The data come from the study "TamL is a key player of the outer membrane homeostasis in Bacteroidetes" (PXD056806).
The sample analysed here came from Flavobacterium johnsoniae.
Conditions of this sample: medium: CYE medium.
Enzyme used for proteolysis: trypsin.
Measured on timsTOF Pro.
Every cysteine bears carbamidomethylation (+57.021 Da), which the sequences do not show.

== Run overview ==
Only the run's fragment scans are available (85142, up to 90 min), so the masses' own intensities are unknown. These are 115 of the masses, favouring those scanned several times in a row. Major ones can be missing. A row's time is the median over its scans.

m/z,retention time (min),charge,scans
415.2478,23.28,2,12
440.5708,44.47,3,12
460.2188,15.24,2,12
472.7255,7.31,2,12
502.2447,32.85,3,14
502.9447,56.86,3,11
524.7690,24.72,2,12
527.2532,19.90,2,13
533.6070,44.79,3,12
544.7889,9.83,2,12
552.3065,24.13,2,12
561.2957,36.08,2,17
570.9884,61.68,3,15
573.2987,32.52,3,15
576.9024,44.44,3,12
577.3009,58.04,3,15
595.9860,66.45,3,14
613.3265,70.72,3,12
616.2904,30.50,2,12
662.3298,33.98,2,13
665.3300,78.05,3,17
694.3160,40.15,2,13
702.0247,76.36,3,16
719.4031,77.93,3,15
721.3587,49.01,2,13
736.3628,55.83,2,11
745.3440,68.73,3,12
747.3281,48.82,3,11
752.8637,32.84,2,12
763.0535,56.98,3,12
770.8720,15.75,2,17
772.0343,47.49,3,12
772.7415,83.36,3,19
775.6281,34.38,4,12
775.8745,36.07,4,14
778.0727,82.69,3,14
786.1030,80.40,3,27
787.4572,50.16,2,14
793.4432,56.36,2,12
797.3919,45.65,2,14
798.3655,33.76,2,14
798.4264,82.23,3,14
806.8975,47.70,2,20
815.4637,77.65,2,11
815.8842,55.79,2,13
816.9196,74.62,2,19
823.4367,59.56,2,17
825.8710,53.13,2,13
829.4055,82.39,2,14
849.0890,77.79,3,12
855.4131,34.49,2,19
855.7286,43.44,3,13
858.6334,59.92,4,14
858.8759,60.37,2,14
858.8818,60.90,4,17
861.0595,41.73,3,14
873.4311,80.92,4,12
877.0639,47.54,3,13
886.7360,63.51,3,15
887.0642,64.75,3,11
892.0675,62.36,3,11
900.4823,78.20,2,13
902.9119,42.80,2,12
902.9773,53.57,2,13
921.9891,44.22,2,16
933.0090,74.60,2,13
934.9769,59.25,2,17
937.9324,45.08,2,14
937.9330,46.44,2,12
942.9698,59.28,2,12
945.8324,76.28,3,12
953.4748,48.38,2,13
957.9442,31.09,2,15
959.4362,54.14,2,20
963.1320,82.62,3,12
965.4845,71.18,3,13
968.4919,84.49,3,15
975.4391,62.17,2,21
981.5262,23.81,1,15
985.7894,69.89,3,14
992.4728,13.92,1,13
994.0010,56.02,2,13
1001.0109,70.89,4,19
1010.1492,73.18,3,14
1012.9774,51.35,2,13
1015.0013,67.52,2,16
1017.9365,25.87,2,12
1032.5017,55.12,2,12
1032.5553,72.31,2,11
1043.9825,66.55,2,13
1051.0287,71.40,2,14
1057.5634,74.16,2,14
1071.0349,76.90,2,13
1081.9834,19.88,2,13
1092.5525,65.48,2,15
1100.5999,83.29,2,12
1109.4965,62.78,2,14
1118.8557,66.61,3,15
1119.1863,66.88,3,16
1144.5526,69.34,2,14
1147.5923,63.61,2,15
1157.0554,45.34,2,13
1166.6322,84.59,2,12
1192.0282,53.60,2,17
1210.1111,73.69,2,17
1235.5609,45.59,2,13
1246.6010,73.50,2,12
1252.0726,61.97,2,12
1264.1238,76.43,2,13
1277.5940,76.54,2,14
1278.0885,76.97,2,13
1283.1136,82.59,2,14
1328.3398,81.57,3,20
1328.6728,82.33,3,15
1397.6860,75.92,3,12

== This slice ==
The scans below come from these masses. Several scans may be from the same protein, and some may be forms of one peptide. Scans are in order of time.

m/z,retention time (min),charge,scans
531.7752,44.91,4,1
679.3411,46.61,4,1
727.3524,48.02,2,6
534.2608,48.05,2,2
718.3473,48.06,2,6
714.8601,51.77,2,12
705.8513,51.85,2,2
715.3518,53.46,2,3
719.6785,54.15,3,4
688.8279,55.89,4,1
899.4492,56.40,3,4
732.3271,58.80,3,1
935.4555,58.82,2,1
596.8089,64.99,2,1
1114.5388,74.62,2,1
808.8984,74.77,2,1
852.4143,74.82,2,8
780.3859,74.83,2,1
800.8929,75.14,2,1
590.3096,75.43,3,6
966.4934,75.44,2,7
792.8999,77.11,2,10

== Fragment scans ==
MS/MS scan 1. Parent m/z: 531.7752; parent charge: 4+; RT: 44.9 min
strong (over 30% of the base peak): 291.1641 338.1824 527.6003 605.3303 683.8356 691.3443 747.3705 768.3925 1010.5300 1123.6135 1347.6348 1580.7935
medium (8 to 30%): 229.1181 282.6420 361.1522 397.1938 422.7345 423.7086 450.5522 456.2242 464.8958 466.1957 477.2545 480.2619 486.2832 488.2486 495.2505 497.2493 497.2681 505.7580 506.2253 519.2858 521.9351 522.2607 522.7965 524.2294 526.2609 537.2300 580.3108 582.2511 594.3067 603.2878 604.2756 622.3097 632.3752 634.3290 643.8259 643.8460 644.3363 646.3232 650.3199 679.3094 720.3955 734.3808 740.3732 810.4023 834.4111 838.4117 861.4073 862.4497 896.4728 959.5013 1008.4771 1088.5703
Assigned peaks:
291.1641 → y3
477.2545 → y9++
497.2493 → y10-NH3++
505.7580 → y10++
506.2253 → int TEQF
605.3303 → y6
643.8460 → y12++
691.3443 → b6
768.3925 → y7
838.4117 → b7
896.4728 → y8
1010.5300 → y10
1123.6135 → y11
Potential peptides:
- FGKTEQFYLGGKYNTVSGK: very strong

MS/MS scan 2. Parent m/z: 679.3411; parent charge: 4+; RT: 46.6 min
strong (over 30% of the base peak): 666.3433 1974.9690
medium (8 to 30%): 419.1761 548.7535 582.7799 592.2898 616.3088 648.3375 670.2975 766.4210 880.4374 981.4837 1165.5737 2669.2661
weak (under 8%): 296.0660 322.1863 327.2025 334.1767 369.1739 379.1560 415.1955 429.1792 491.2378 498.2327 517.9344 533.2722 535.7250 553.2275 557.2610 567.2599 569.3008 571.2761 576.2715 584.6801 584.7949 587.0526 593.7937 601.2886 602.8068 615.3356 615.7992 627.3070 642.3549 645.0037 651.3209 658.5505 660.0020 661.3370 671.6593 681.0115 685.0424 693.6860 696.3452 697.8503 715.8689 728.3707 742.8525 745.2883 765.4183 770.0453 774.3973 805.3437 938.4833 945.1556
Assigned peaks:
327.2025 → int NVI
419.1761 → int TTTD
557.2610 → b11-H2O++
592.2898 → y11++
615.7992 → b12++
648.3375 → y6-H2O
666.3433 → y6
765.4183 → y7
774.3973 → b7
880.4374 → y8
981.4837 → y9
1165.5737 → y11-H2O
Potential peptides:
- NTITKTDADGNVISTTTTDVPTSFSK: strong

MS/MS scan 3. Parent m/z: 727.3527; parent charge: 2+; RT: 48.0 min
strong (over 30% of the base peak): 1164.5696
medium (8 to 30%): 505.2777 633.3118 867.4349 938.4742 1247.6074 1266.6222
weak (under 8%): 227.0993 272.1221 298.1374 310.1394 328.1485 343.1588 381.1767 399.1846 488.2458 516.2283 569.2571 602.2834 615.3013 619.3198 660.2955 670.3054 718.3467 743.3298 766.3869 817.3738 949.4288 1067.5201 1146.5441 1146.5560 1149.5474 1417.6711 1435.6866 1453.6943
Assigned peaks:
272.1221 → b3-H2O
298.1374 → int PEA
310.1394 → int TPE-H2O
328.1485 → int TPE
399.1846 → int TPEA
488.2458 → y4-NH3
505.2777 → y4
516.2283 → b5
569.2571 → b6-H2O
619.3198 → y5
633.3118 → y11++
660.2955 → int PEATFN
670.3054 → b7-H2O
718.3467 → precursor-H2O++
766.3869 → y6
817.3738 → b8-H2O
867.4349 → y7
938.4742 → y8
949.4288 → b9
1067.5201 → y9
1146.5560 → y10-H2O
1164.5696 → y10
1247.6074 → y11-H2O
1453.6943 → precursor
Potential peptides:
- TSTPEATFNPNFK: very strong

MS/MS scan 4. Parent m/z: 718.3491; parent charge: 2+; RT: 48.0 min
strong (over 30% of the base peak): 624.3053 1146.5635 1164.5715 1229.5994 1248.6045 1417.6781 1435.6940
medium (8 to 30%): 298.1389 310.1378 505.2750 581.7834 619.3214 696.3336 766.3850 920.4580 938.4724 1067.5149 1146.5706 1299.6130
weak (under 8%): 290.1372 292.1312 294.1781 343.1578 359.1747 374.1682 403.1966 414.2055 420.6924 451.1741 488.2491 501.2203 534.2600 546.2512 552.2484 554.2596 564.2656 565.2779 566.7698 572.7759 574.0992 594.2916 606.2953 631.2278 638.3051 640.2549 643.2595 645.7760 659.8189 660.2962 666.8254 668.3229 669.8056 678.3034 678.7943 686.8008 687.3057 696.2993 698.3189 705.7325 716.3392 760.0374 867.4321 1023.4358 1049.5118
Assigned peaks: none
Potential peptides: none found

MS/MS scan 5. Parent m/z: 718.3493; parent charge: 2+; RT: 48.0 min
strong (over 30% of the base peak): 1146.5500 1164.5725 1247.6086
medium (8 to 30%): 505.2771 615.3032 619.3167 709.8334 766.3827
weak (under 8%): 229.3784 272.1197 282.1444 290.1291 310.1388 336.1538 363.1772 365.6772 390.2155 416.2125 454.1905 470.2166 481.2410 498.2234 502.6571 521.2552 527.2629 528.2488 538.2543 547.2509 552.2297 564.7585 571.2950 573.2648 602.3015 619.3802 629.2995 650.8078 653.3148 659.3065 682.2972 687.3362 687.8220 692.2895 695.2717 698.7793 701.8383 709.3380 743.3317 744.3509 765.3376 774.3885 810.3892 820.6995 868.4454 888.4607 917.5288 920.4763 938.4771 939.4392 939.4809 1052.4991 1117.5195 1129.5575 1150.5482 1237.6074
Assigned peaks:
272.1197 → b3
310.1388 → int T(-18.01)PE
390.2155 → y3-H2O
498.2234 → b5
505.2771 → y4
602.3015 → y5-NH3
615.3032 → y11-H2O++
619.3167 → y5
659.3065 → y12-NH3++
709.3380 → precursor-H2O++
709.8334 → precursor-NH3++
766.3827 → y6
920.4763 → y8-H2O
938.4771 → y8
1146.5500 → y10-H2O
1164.5725 → y10
1247.6086 → y11
Potential peptides:
- TST(-18.01)PEATFNPNFK: very weak
- TSTPE(-18.01)ATFNPNFK: very weak
- T(-18.01)STPEATFNPNFK: very weak
- TS(-18.01)TPEATFNPNFK: very weak
These differ only in where the modification sits.

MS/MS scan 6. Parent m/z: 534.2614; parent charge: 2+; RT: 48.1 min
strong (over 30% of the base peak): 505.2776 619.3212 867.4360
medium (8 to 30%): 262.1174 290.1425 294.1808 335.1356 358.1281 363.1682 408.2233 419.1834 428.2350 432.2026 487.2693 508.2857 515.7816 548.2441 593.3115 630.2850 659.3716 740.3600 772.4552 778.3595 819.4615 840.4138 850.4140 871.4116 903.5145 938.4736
Compared with scan 3, the neutral mass is about 386.18 Da lighter. Recurring here: that scan's y4, y5, y7 and y8.
Assigned peaks:
262.1174 → int FN
294.1808 → y2
363.1682 → int TFN
408.2233 → y3
487.2693 → y4-H2O
505.2776 → y4
619.3212 → y5
850.4140 → y7-NH3
867.4360 → y7
938.4736 → y8
Potential peptides:
- EATFNPNFK: very strong

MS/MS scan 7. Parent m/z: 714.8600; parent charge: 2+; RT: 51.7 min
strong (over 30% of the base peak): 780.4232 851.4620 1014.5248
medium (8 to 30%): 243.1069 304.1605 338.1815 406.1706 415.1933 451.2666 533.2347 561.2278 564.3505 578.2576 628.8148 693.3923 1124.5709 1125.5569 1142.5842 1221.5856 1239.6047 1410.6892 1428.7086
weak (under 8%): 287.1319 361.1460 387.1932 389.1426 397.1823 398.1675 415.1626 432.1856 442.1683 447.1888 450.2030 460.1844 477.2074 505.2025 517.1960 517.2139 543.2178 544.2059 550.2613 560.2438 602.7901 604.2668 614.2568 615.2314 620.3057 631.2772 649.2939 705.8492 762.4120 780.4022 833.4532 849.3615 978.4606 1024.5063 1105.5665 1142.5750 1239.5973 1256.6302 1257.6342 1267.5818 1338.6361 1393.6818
Assigned peaks:
243.1069 → int NQ
287.1319 → b3
338.1815 → y2
397.1823 → b4-H2O
398.1675 → b4-NH3
406.1706 → int NQY
415.1933 → b4
451.2666 → y3
477.2074 → int ANQY
550.2613 → a5
560.2438 → b5-H2O
561.2278 → b5-NH3
564.3505 → y4
578.2576 → b5
620.3057 → y10-NH3++
628.8148 → y10++
631.2772 → b6-H2O
649.2939 → b6
693.3923 → y5
705.8492 → precursor-H2O++
762.4120 → y6-H2O
780.4232 → y6
833.4532 → y7-H2O
851.4620 → y7
978.4606 → b9
1014.5248 → y8
1124.5709 → y9-H2O
1125.5569 → y9-NH3
1142.5842 → y9
1239.5973 → y10-NH3
1256.6302 → y10
1257.6342 → y10 iso1
1428.7086 → precursor
Potential peptides:
- TANQYASELIYR: very strong

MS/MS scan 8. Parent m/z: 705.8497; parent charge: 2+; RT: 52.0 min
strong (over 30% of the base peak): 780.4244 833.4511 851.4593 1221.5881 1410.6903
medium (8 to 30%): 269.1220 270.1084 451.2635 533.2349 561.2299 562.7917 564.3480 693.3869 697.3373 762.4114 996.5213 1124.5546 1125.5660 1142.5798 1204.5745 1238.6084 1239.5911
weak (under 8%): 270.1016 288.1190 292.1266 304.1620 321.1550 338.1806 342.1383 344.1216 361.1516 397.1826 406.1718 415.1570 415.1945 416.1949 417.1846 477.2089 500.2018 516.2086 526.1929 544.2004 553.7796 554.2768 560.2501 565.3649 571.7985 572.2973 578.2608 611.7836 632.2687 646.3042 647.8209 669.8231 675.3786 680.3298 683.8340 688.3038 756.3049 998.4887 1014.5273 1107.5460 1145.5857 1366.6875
Assigned peaks: none
Potential peptides: unknown

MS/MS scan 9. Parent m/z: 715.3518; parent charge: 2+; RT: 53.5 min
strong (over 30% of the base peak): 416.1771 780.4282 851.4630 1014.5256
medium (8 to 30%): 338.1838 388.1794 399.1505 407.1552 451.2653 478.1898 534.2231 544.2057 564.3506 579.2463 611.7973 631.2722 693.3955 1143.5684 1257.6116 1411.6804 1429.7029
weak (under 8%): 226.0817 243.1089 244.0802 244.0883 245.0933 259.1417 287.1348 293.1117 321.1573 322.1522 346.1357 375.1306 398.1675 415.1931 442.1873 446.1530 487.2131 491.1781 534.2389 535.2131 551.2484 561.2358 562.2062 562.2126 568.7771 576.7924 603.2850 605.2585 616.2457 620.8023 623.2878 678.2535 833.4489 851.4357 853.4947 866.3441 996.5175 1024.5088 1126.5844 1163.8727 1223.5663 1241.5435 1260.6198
Compared with scan 7, this peptide measures about 0.98 Da heavier. Recurring here: that scan's b3, y2, y3, y4, y5, y6, y7 and y8. Moved by the same mass: scan 7's b4 to 416.1771, b5 to 579.2463, y9 to 1143.5684, y10 to 1257.6116.
Assigned peaks:
259.1417 → a3
287.1348 → b3
293.1117 → int Q(+0.98)Y
321.1573 → y2-NH3
338.1838 → y2
398.1675 → b4-H2O
399.1505 → b4-NH3
407.1552 → int NQ(+0.98)Y
416.1771 → b4
451.2653 → y3
478.1898 → int ANQ(+0.98)Y
551.2484 → a5
561.2358 → b5-H2O
562.2126 → b5-NH3
564.3506 → y4
579.2463 → b5
620.8023 → y10-NH3++
693.3955 → y5
780.4282 → y6
833.4489 → y7-H2O
851.4630 → y7
866.3441 → b8
996.5175 → y8-H2O
1014.5256 → y8
1143.5684 → y9
1257.6116 → y10
1429.7029 → precursor
Potential peptides:
- TANQ(+0.98)YASELIYR: very strong

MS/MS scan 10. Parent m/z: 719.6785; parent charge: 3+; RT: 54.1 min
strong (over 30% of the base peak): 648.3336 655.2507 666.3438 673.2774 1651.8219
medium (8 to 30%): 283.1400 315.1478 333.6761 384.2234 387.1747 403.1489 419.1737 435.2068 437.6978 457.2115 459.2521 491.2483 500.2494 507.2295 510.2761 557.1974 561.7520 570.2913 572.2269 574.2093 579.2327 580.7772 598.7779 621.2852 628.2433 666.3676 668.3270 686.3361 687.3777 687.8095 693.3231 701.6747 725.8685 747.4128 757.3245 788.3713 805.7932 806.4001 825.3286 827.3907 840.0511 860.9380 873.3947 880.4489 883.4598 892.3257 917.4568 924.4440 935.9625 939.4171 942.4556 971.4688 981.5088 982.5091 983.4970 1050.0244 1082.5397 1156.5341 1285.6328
Assigned peaks:
333.6761 → y6++
384.2234 → int GNVI
403.1489 → b4
491.2483 → y9++
574.2093 → b6
648.3336 → y6-H2O
666.3438 → y6
673.2774 → b7
686.3361 → y13++
747.4128 → y7-H2O
873.3947 → b9
880.4489 → y8
1082.5397 → y10
Potential peptides:
- TDADGNVISTTTTDVPTSFSK: strong

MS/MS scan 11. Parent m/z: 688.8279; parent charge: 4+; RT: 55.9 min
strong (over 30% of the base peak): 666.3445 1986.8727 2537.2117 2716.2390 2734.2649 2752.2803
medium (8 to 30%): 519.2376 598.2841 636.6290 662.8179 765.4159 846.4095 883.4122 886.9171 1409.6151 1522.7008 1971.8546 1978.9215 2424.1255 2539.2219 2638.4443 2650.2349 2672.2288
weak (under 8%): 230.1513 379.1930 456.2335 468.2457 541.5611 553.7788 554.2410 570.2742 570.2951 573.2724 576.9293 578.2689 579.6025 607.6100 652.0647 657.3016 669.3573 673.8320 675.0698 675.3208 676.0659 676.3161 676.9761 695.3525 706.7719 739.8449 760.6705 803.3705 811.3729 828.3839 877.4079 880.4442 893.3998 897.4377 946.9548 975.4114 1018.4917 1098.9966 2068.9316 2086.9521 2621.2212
Assigned peaks:
379.1930 → b7-NH3++
468.2457 → y4
666.3445 → y6
765.4159 → y7
811.3729 → y15++
846.4095 → y24+++
1409.6151 → y13
1522.7008 → y14
1978.9215 → y19
2068.9316 → b20-H2O
2086.9521 → b20
2424.1255 → y23
2537.2117 → y24
2621.2212 → y25-NH3
2752.2803 → precursor
Potential peptides:
- NTITKTDADGNVISTTTTDVPTSFSK with a calcium ion in place of two protons (+37.947 Da); the site is not settled: weak

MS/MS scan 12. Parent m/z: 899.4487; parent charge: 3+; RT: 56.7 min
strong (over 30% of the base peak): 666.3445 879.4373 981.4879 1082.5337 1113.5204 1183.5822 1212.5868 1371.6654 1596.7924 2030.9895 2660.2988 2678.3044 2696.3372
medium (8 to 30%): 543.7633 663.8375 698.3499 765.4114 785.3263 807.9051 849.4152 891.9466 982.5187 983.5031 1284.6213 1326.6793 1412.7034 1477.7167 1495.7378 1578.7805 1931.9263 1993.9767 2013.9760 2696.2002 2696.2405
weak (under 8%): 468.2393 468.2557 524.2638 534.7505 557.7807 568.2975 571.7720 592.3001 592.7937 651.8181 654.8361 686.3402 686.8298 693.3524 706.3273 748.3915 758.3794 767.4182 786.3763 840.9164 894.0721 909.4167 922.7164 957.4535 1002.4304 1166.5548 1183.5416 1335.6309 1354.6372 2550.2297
Assigned peaks:
468.2393 → y4
592.3001 → y11++
654.8361 → b13-NH3++
666.3445 → y6
686.3402 → y13++
698.3499 → b14-NH3++
748.3915 → y7-NH3
765.4114 → y7
807.9051 → b16++
840.9164 → y16-NH3++
849.4152 → b17-H2O++
957.4535 → b19-H2O++
981.4879 → y9
1082.5337 → y10
1113.5204 → b11
1166.5548 → y11-NH3
1183.5822 → y11
1212.5868 → b12
1284.6213 → y12
1354.6372 → y13-NH3
1371.6654 → y13
1412.7034 → b14
1495.7378 → b15-H2O
1596.7924 → b16-H2O
1931.9263 → b19
2013.9760 → b20-NH3
2030.9895 → b20
2550.2297 → b25
2696.3372 → precursor
Potential peptides:
- NT(-18.01)ITKTDADGNVISTTTTDVPTSFSK: very weak
- NTIT(-18.01)KTDADGNVISTTTTDVPTSFSK: very weak
- NTITKT(-18.01)DADGNVISTTTTDVPTSFSK: very weak
These differ only in where the modification sits.

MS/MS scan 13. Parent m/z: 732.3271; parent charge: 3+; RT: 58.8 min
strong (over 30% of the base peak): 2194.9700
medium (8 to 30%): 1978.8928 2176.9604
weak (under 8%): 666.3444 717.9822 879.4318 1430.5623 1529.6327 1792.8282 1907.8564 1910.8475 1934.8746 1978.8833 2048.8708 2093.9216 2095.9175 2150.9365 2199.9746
Assigned peaks:
666.3444 → y6
1430.5623 → b14
1529.6327 → b15
1792.8282 → y17
1907.8564 → y18
1978.8928 → y19
2048.8708 → b20
2093.9216 → y20
2194.9700 → precursor
Potential peptides:
- TDADGNVISTTTTDVPTSFSK + a calcium ion in place of two protons (+37.947 Da) (site open): weak

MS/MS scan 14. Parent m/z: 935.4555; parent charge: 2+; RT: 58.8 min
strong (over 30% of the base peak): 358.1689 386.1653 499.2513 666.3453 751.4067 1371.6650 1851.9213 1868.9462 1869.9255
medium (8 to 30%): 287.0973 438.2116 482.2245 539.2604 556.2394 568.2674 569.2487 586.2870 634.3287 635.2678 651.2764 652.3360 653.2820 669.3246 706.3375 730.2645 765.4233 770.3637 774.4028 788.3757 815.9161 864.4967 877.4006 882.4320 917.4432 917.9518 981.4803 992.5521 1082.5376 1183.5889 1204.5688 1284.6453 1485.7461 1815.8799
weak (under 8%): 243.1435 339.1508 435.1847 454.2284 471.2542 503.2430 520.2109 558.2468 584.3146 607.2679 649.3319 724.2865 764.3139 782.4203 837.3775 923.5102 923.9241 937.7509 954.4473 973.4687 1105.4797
Compared with scan 10, this peptide measures about 287.12 Da lighter. Shared peaks include scan 10's y6 and y10. Moved by the same mass: scan 10's b6 to 287.0973 (b3 here), b7 to 386.1653 (b4 here), b9 to 586.2870 (b6 here).
Assigned peaks:
287.0973 → b3
386.1653 → b4
471.2542 → a5
482.2245 → b5-NH3
499.2513 → b5
568.2674 → b6-H2O
569.2487 → b6-NH3
586.2870 → b6
649.3319 → y6-NH3
666.3453 → y6
669.3246 → b7-H2O
765.4233 → y7
770.3637 → b8-H2O
788.3757 → b8
981.4803 → y9
1082.5376 → y10
1105.4797 → b11
1183.5889 → y11
1204.5688 → b12
1284.6453 → y12
1371.6650 → y13
Potential peptides:
- DGNVISTTTTDVPTSFSK: very strong

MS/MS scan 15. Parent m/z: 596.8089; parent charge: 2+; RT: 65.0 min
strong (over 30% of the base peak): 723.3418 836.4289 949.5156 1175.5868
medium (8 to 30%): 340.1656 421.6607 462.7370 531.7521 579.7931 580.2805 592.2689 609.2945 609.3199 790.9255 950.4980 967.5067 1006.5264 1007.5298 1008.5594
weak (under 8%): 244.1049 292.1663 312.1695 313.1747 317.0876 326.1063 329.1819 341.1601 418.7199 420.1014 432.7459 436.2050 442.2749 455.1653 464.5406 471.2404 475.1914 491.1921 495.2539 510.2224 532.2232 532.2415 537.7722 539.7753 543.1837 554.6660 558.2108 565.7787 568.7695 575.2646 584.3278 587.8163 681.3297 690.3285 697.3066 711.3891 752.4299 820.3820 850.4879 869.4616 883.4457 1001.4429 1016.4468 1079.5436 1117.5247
Assigned peaks:
244.1049 → b2
292.1663 → y2-H2O
418.7199 → y7++
495.2539 → y4
584.3278 → b5
592.2689 → y5-NH3
609.2945 → y5
681.3297 → b6-NH3
723.3418 → y6
836.4289 → y7
883.4457 → b8
949.5156 → y8
1006.5264 → y9
1007.5298 → y9 iso1
Potential peptides:
- WGILNNNAYK: very strong

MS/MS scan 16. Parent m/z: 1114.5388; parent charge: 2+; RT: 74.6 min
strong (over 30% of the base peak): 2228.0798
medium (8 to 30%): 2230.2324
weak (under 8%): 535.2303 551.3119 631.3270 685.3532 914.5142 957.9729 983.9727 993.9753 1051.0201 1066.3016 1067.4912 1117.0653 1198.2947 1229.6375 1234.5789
Assigned peaks:
535.2303 → y5
983.9727 → b20++
1234.5789 → y13
2228.0798 → precursor
Potential peptides:
- GLEFFGTIELASGGDKAGTDDK: weak

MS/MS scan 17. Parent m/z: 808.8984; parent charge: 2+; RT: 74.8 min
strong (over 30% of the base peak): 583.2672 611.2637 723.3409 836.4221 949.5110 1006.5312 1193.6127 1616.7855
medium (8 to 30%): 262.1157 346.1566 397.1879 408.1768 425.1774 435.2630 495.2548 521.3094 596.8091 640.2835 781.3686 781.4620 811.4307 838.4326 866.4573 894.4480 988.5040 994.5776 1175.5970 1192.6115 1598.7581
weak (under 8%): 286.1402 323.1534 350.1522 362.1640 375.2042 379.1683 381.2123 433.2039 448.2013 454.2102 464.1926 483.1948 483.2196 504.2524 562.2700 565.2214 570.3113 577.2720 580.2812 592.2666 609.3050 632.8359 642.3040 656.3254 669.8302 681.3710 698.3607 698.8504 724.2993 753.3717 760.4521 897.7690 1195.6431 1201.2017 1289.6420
Compared with scan 15, this peptide measures about 424.18 Da heavier. Shared peaks include scan 15's y4, y5, y6, y7, y8 and y9.
Assigned peaks:
262.1157 → b3
350.1522 → int YW
381.2123 → y3
397.1879 → a4
425.1774 → b4
464.1926 → int GYWG
495.2548 → y4
583.2672 → a5
592.2666 → y5-NH3
596.8091 → y10++
609.3050 → y5
611.2637 → b5
669.8302 → y11-NH3++
723.3409 → y6
753.3717 → a7
781.3686 → b7
836.4221 → y7
866.4573 → a8
894.4480 → b8
949.5110 → y8
1006.5312 → y9
1175.5970 → y10-NH3
1192.6115 → y10
1193.6127 → y10 iso1
1616.7855 → precursor
Potential peptides:
- GFGYWGILNNNAYK: very strong

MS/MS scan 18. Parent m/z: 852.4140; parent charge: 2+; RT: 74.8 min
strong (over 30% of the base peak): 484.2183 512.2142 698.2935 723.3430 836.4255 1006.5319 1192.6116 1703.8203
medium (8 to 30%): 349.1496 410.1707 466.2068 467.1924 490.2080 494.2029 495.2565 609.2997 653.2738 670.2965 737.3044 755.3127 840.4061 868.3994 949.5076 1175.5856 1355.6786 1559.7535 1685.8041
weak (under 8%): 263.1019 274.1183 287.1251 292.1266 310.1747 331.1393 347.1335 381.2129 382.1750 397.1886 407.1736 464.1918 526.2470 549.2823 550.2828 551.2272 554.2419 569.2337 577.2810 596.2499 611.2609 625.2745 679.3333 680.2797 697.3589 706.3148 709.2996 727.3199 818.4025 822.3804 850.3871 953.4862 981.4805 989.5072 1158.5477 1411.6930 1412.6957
Relative to scan 17, this peptide measures about 87.03 Da heavier. Recurring here: scan 17's y3, y4, y5, y6, y7, y8, y9 and y10. Moved by the same mass: that scan's b3 to 349.1496 (b4 here), b4 to 512.2142 (b5 here), b5 to 698.2935 (b6 here), b7 to 868.3994 (b8 here), b8 to 981.4805 (b9 here).
Assigned peaks:
274.1183 → b3-H2O
292.1266 → b3
310.1747 → y2
331.1393 → b4-H2O
349.1496 → b4
381.2129 → y3
407.1736 → int GYW
464.1918 → int GYWG
484.2183 → a5
494.2029 → b5-H2O
495.2565 → y4
512.2142 → b5
554.2419 → int FGYW
609.2997 → y5
670.2965 → a6
680.2797 → b6-H2O
698.2935 → b6
706.3148 → y6-NH3
723.3430 → y6
727.3199 → a7
737.3044 → b7-H2O
755.3127 → b7
836.4255 → y7
840.4061 → a8
850.3871 → b8-H2O
868.3994 → b8
949.5076 → y8
953.4862 → a9
981.4805 → b9
989.5072 → y9-NH3
1006.5319 → y9
1175.5856 → y10-NH3
1192.6116 → y10
1355.6786 → y11
1412.6957 → y12
1559.7535 → y13
1703.8203 → precursor
Potential peptides:
- SGFGYWGILNNNAYK: very strong

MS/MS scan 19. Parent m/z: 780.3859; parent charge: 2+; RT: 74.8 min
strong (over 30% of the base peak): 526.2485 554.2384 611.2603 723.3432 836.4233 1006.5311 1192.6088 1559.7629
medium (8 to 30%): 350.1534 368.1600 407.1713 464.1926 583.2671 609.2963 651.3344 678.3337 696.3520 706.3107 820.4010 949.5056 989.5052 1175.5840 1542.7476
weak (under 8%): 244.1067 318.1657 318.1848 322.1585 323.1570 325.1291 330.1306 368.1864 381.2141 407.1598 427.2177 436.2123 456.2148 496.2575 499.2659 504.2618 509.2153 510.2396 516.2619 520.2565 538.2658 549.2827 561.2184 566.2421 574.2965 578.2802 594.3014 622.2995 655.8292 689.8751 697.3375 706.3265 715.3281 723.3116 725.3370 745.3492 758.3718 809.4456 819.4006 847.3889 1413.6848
Relative to scan 17, this peptide measures about 57.03 Da lighter. The peaks in common include scan 17's y3, y5, y6, y7, y8, y9 and y10. Moved by the same mass: that scan's b4 to 368.1600 (b3 here), b5 to 554.2384 (b4 here).
Assigned peaks:
244.1067 → int WG
350.1534 → b3-H2O
368.1600 → b3
381.2141 → y3
407.1713 → int GYW
464.1926 → int GYWG
520.2565 → int YWGI
554.2384 → b4
583.2671 → a5
609.2963 → y5
611.2603 → b5
678.3337 → y11++
706.3107 → y6-NH3
706.3265 → b6-H2O
723.3432 → y6
819.4006 → y7-NH3
836.4233 → y7
949.5056 → y8
989.5052 → y9-NH3
1006.5311 → y9
1175.5840 → y10-NH3
1192.6088 → y10
1559.7629 → precursor
Potential peptides:
- FGYWGILNNNAYK: very strong

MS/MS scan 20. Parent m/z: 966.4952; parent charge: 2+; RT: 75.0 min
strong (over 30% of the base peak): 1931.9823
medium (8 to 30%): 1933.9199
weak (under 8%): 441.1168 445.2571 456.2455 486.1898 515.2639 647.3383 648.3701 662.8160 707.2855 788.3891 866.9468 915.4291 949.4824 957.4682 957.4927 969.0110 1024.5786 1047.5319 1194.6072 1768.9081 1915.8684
Assigned peaks:
515.2639 → y11-H2O++
647.3383 → y7
662.8160 → y13-NH3++
957.4927 → precursor-H2O++
1047.5319 → y11
1194.6072 → y12
1768.9081 → y17
1931.9823 → precursor
Potential peptides:
- YKGLEFFGTIELASGGDK: weak

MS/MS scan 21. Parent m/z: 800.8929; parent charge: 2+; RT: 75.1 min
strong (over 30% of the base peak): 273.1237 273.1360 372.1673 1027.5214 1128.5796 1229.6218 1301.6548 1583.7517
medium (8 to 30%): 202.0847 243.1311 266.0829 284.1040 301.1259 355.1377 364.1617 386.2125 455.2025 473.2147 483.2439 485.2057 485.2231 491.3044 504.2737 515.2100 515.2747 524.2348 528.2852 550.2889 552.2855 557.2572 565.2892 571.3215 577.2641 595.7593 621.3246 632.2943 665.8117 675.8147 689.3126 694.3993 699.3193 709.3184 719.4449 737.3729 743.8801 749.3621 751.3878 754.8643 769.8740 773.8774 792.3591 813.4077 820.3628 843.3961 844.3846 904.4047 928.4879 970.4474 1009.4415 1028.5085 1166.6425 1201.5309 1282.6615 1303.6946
Assigned peaks:
273.1360 → a2
284.1040 → b2-NH3
301.1259 → b2
355.1377 → b3-NH3
372.1673 → b3
455.2025 → b4-H2O
473.2147 → b4
743.8801 → y12++
820.3628 → b7-CH4SO
1027.5214 → y8
1128.5796 → y9
1229.6218 → y10
1282.6615 → y11-H2O
Potential peptides:
- NWATTYM(+15.99)INPFVK: strong

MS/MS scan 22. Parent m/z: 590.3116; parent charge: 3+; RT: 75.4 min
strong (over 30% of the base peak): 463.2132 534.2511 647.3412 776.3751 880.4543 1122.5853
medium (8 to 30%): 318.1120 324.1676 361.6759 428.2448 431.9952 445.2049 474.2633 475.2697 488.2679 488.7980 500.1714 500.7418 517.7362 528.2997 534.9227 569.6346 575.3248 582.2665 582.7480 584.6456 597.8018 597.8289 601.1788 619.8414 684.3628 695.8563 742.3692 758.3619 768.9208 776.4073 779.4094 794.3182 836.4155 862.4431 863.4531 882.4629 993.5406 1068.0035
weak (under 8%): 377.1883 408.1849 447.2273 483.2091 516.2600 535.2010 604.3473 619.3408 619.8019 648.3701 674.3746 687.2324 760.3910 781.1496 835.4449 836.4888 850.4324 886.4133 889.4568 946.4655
Assigned peaks:
324.1676 → y7++
428.2448 → b4
445.2049 → y5-H2O
463.2132 → y5
488.2679 → b9-H2O++
534.2511 → y6
575.3248 → b5
597.8018 → y12++
647.3412 → y7
758.3619 → y8-H2O
776.3751 → y8
779.4094 → b7
862.4431 → b8-H2O
863.4531 → b8-H2O iso1
880.4543 → b8
889.4568 → y9
993.5406 → b9
1122.5853 → b10
Potential peptides:
- KGLEFFGTIELASGGDK: very strong

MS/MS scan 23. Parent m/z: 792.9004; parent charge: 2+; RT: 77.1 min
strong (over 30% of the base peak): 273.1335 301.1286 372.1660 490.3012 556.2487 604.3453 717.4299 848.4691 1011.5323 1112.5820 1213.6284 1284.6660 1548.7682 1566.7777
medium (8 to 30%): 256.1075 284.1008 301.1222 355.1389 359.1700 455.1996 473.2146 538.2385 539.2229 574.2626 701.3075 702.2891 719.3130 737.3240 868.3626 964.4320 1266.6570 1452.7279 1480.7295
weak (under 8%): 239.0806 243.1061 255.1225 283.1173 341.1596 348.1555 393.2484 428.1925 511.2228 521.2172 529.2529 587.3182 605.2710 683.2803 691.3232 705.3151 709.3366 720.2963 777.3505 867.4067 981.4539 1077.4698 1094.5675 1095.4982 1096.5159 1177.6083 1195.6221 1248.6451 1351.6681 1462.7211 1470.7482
Relative to scan 21, this peptide measures about 15.99 Da lighter. Recurring here: scan 21's b2, b3 and b4. Moved by the same mass: that scan's y8 to 1011.5323, y9 to 1112.5820, y10 to 1213.6284.
Assigned peaks:
273.1335 → a2
283.1173 → b2-H2O
284.1008 → b2-NH3
301.1286 → b2
341.1596 → int WAT-H2O
355.1389 → b3-NH3
359.1700 → int WAT
372.1660 → b3
393.2484 → y3
455.1996 → b4-H2O
473.2146 → b4
490.3012 → y4
556.2487 → b5-H2O
574.2626 → b5
587.3182 → y5-NH3
604.3453 → y5
717.4299 → y6
719.3130 → b6-H2O
720.2963 → b6-NH3
737.3240 → b6
848.4691 → y7
868.3626 → b7
964.4320 → b8-NH3
981.4539 → b8
1011.5323 → y8
1094.5675 → y9-H2O
1095.4982 → b9
1112.5820 → y9
1195.6221 → y10-H2O
1213.6284 → y10
1266.6570 → y11-H2O
1284.6660 → y11
1452.7279 → y12-H2O
1470.7482 → y12
Potential peptides:
- NWATTYMINPFVK: very strong

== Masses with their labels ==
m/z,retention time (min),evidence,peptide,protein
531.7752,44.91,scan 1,FGKTEQFYLGGKYNTVSGK,Porin (A5FJ03)
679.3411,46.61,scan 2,NTITKTDADGNVISTTTTDVPTSFSK,Porin (A5FJ03)
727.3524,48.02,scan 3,TSTPEATFNPNFK,Porin (A5FJ03)
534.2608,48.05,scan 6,EATFNPNFK,Porin (A5FJ03)
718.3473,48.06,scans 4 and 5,TST(-18.01)PEATFNPNFK (site uncertain),Porin (A5FJ03)
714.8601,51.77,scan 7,TANQYASELIYR,Porin (A5FJ03)
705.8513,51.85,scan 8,unlabelled,-
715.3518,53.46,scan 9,TANQ(+0.98)YASELIYR,Porin (A5FJ03)
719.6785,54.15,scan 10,TDADGNVISTTTTDVPTSFSK,Porin (A5FJ03)
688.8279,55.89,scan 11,"NTITKTDADGNVISTTTTDVPTSFSK, carrying a calcium ion in place of two protons (+37.947 Da) at an undetermined site (only a guess)","Porin (A5FJ03), if the peptide is right"
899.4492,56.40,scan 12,NT(-18.01)ITKTDADGNVISTTTTDVPTSFSK (only a guess),"Porin (A5FJ03), if the peptide is right"
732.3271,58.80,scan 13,"TDADGNVISTTTTDVPTSFSK, carrying a calcium ion in place of two protons (+37.947 Da) at an undetermined site (only a guess)","Porin (A5FJ03), if the peptide is right"
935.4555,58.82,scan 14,DGNVISTTTTDVPTSFSK,Porin (A5FJ03)
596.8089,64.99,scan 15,WGILNNNAYK,Porin (A5FJ03)
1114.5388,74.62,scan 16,GLEFFGTIELASGGDKAGTDDK (uncertain),"Porin (A5FJ03), if the peptide is right"
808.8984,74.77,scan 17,GFGYWGILNNNAYK,Porin (A5FJ03)
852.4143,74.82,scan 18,SGFGYWGILNNNAYK,Porin (A5FJ03)
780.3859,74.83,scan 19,FGYWGILNNNAYK,Porin (A5FJ03)
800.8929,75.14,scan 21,NWATTYM(+15.99)INPFVK,Porin (A5FJ03)
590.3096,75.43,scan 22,KGLEFFGTIELASGGDK,Porin (A5FJ03)
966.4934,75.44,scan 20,YKGLEFFGTIELASGGDK (uncertain),"Porin (A5FJ03), if the peptide is right"
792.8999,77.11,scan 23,NWATTYMINPFVK,Porin (A5FJ03)

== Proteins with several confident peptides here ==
- Scans 1, 2, 3, 5, 6, 7, 9, 10, 14, 15, 17, 18, 19, 21, 22 and 23: 13 peptides of Porin (Fjoh_1779, A5FJ03). These scans cover residues 290-356, 358-374 and 382-412 of its 483 residues. Scans 11, 12, 13, 16 and 20 may belong here too.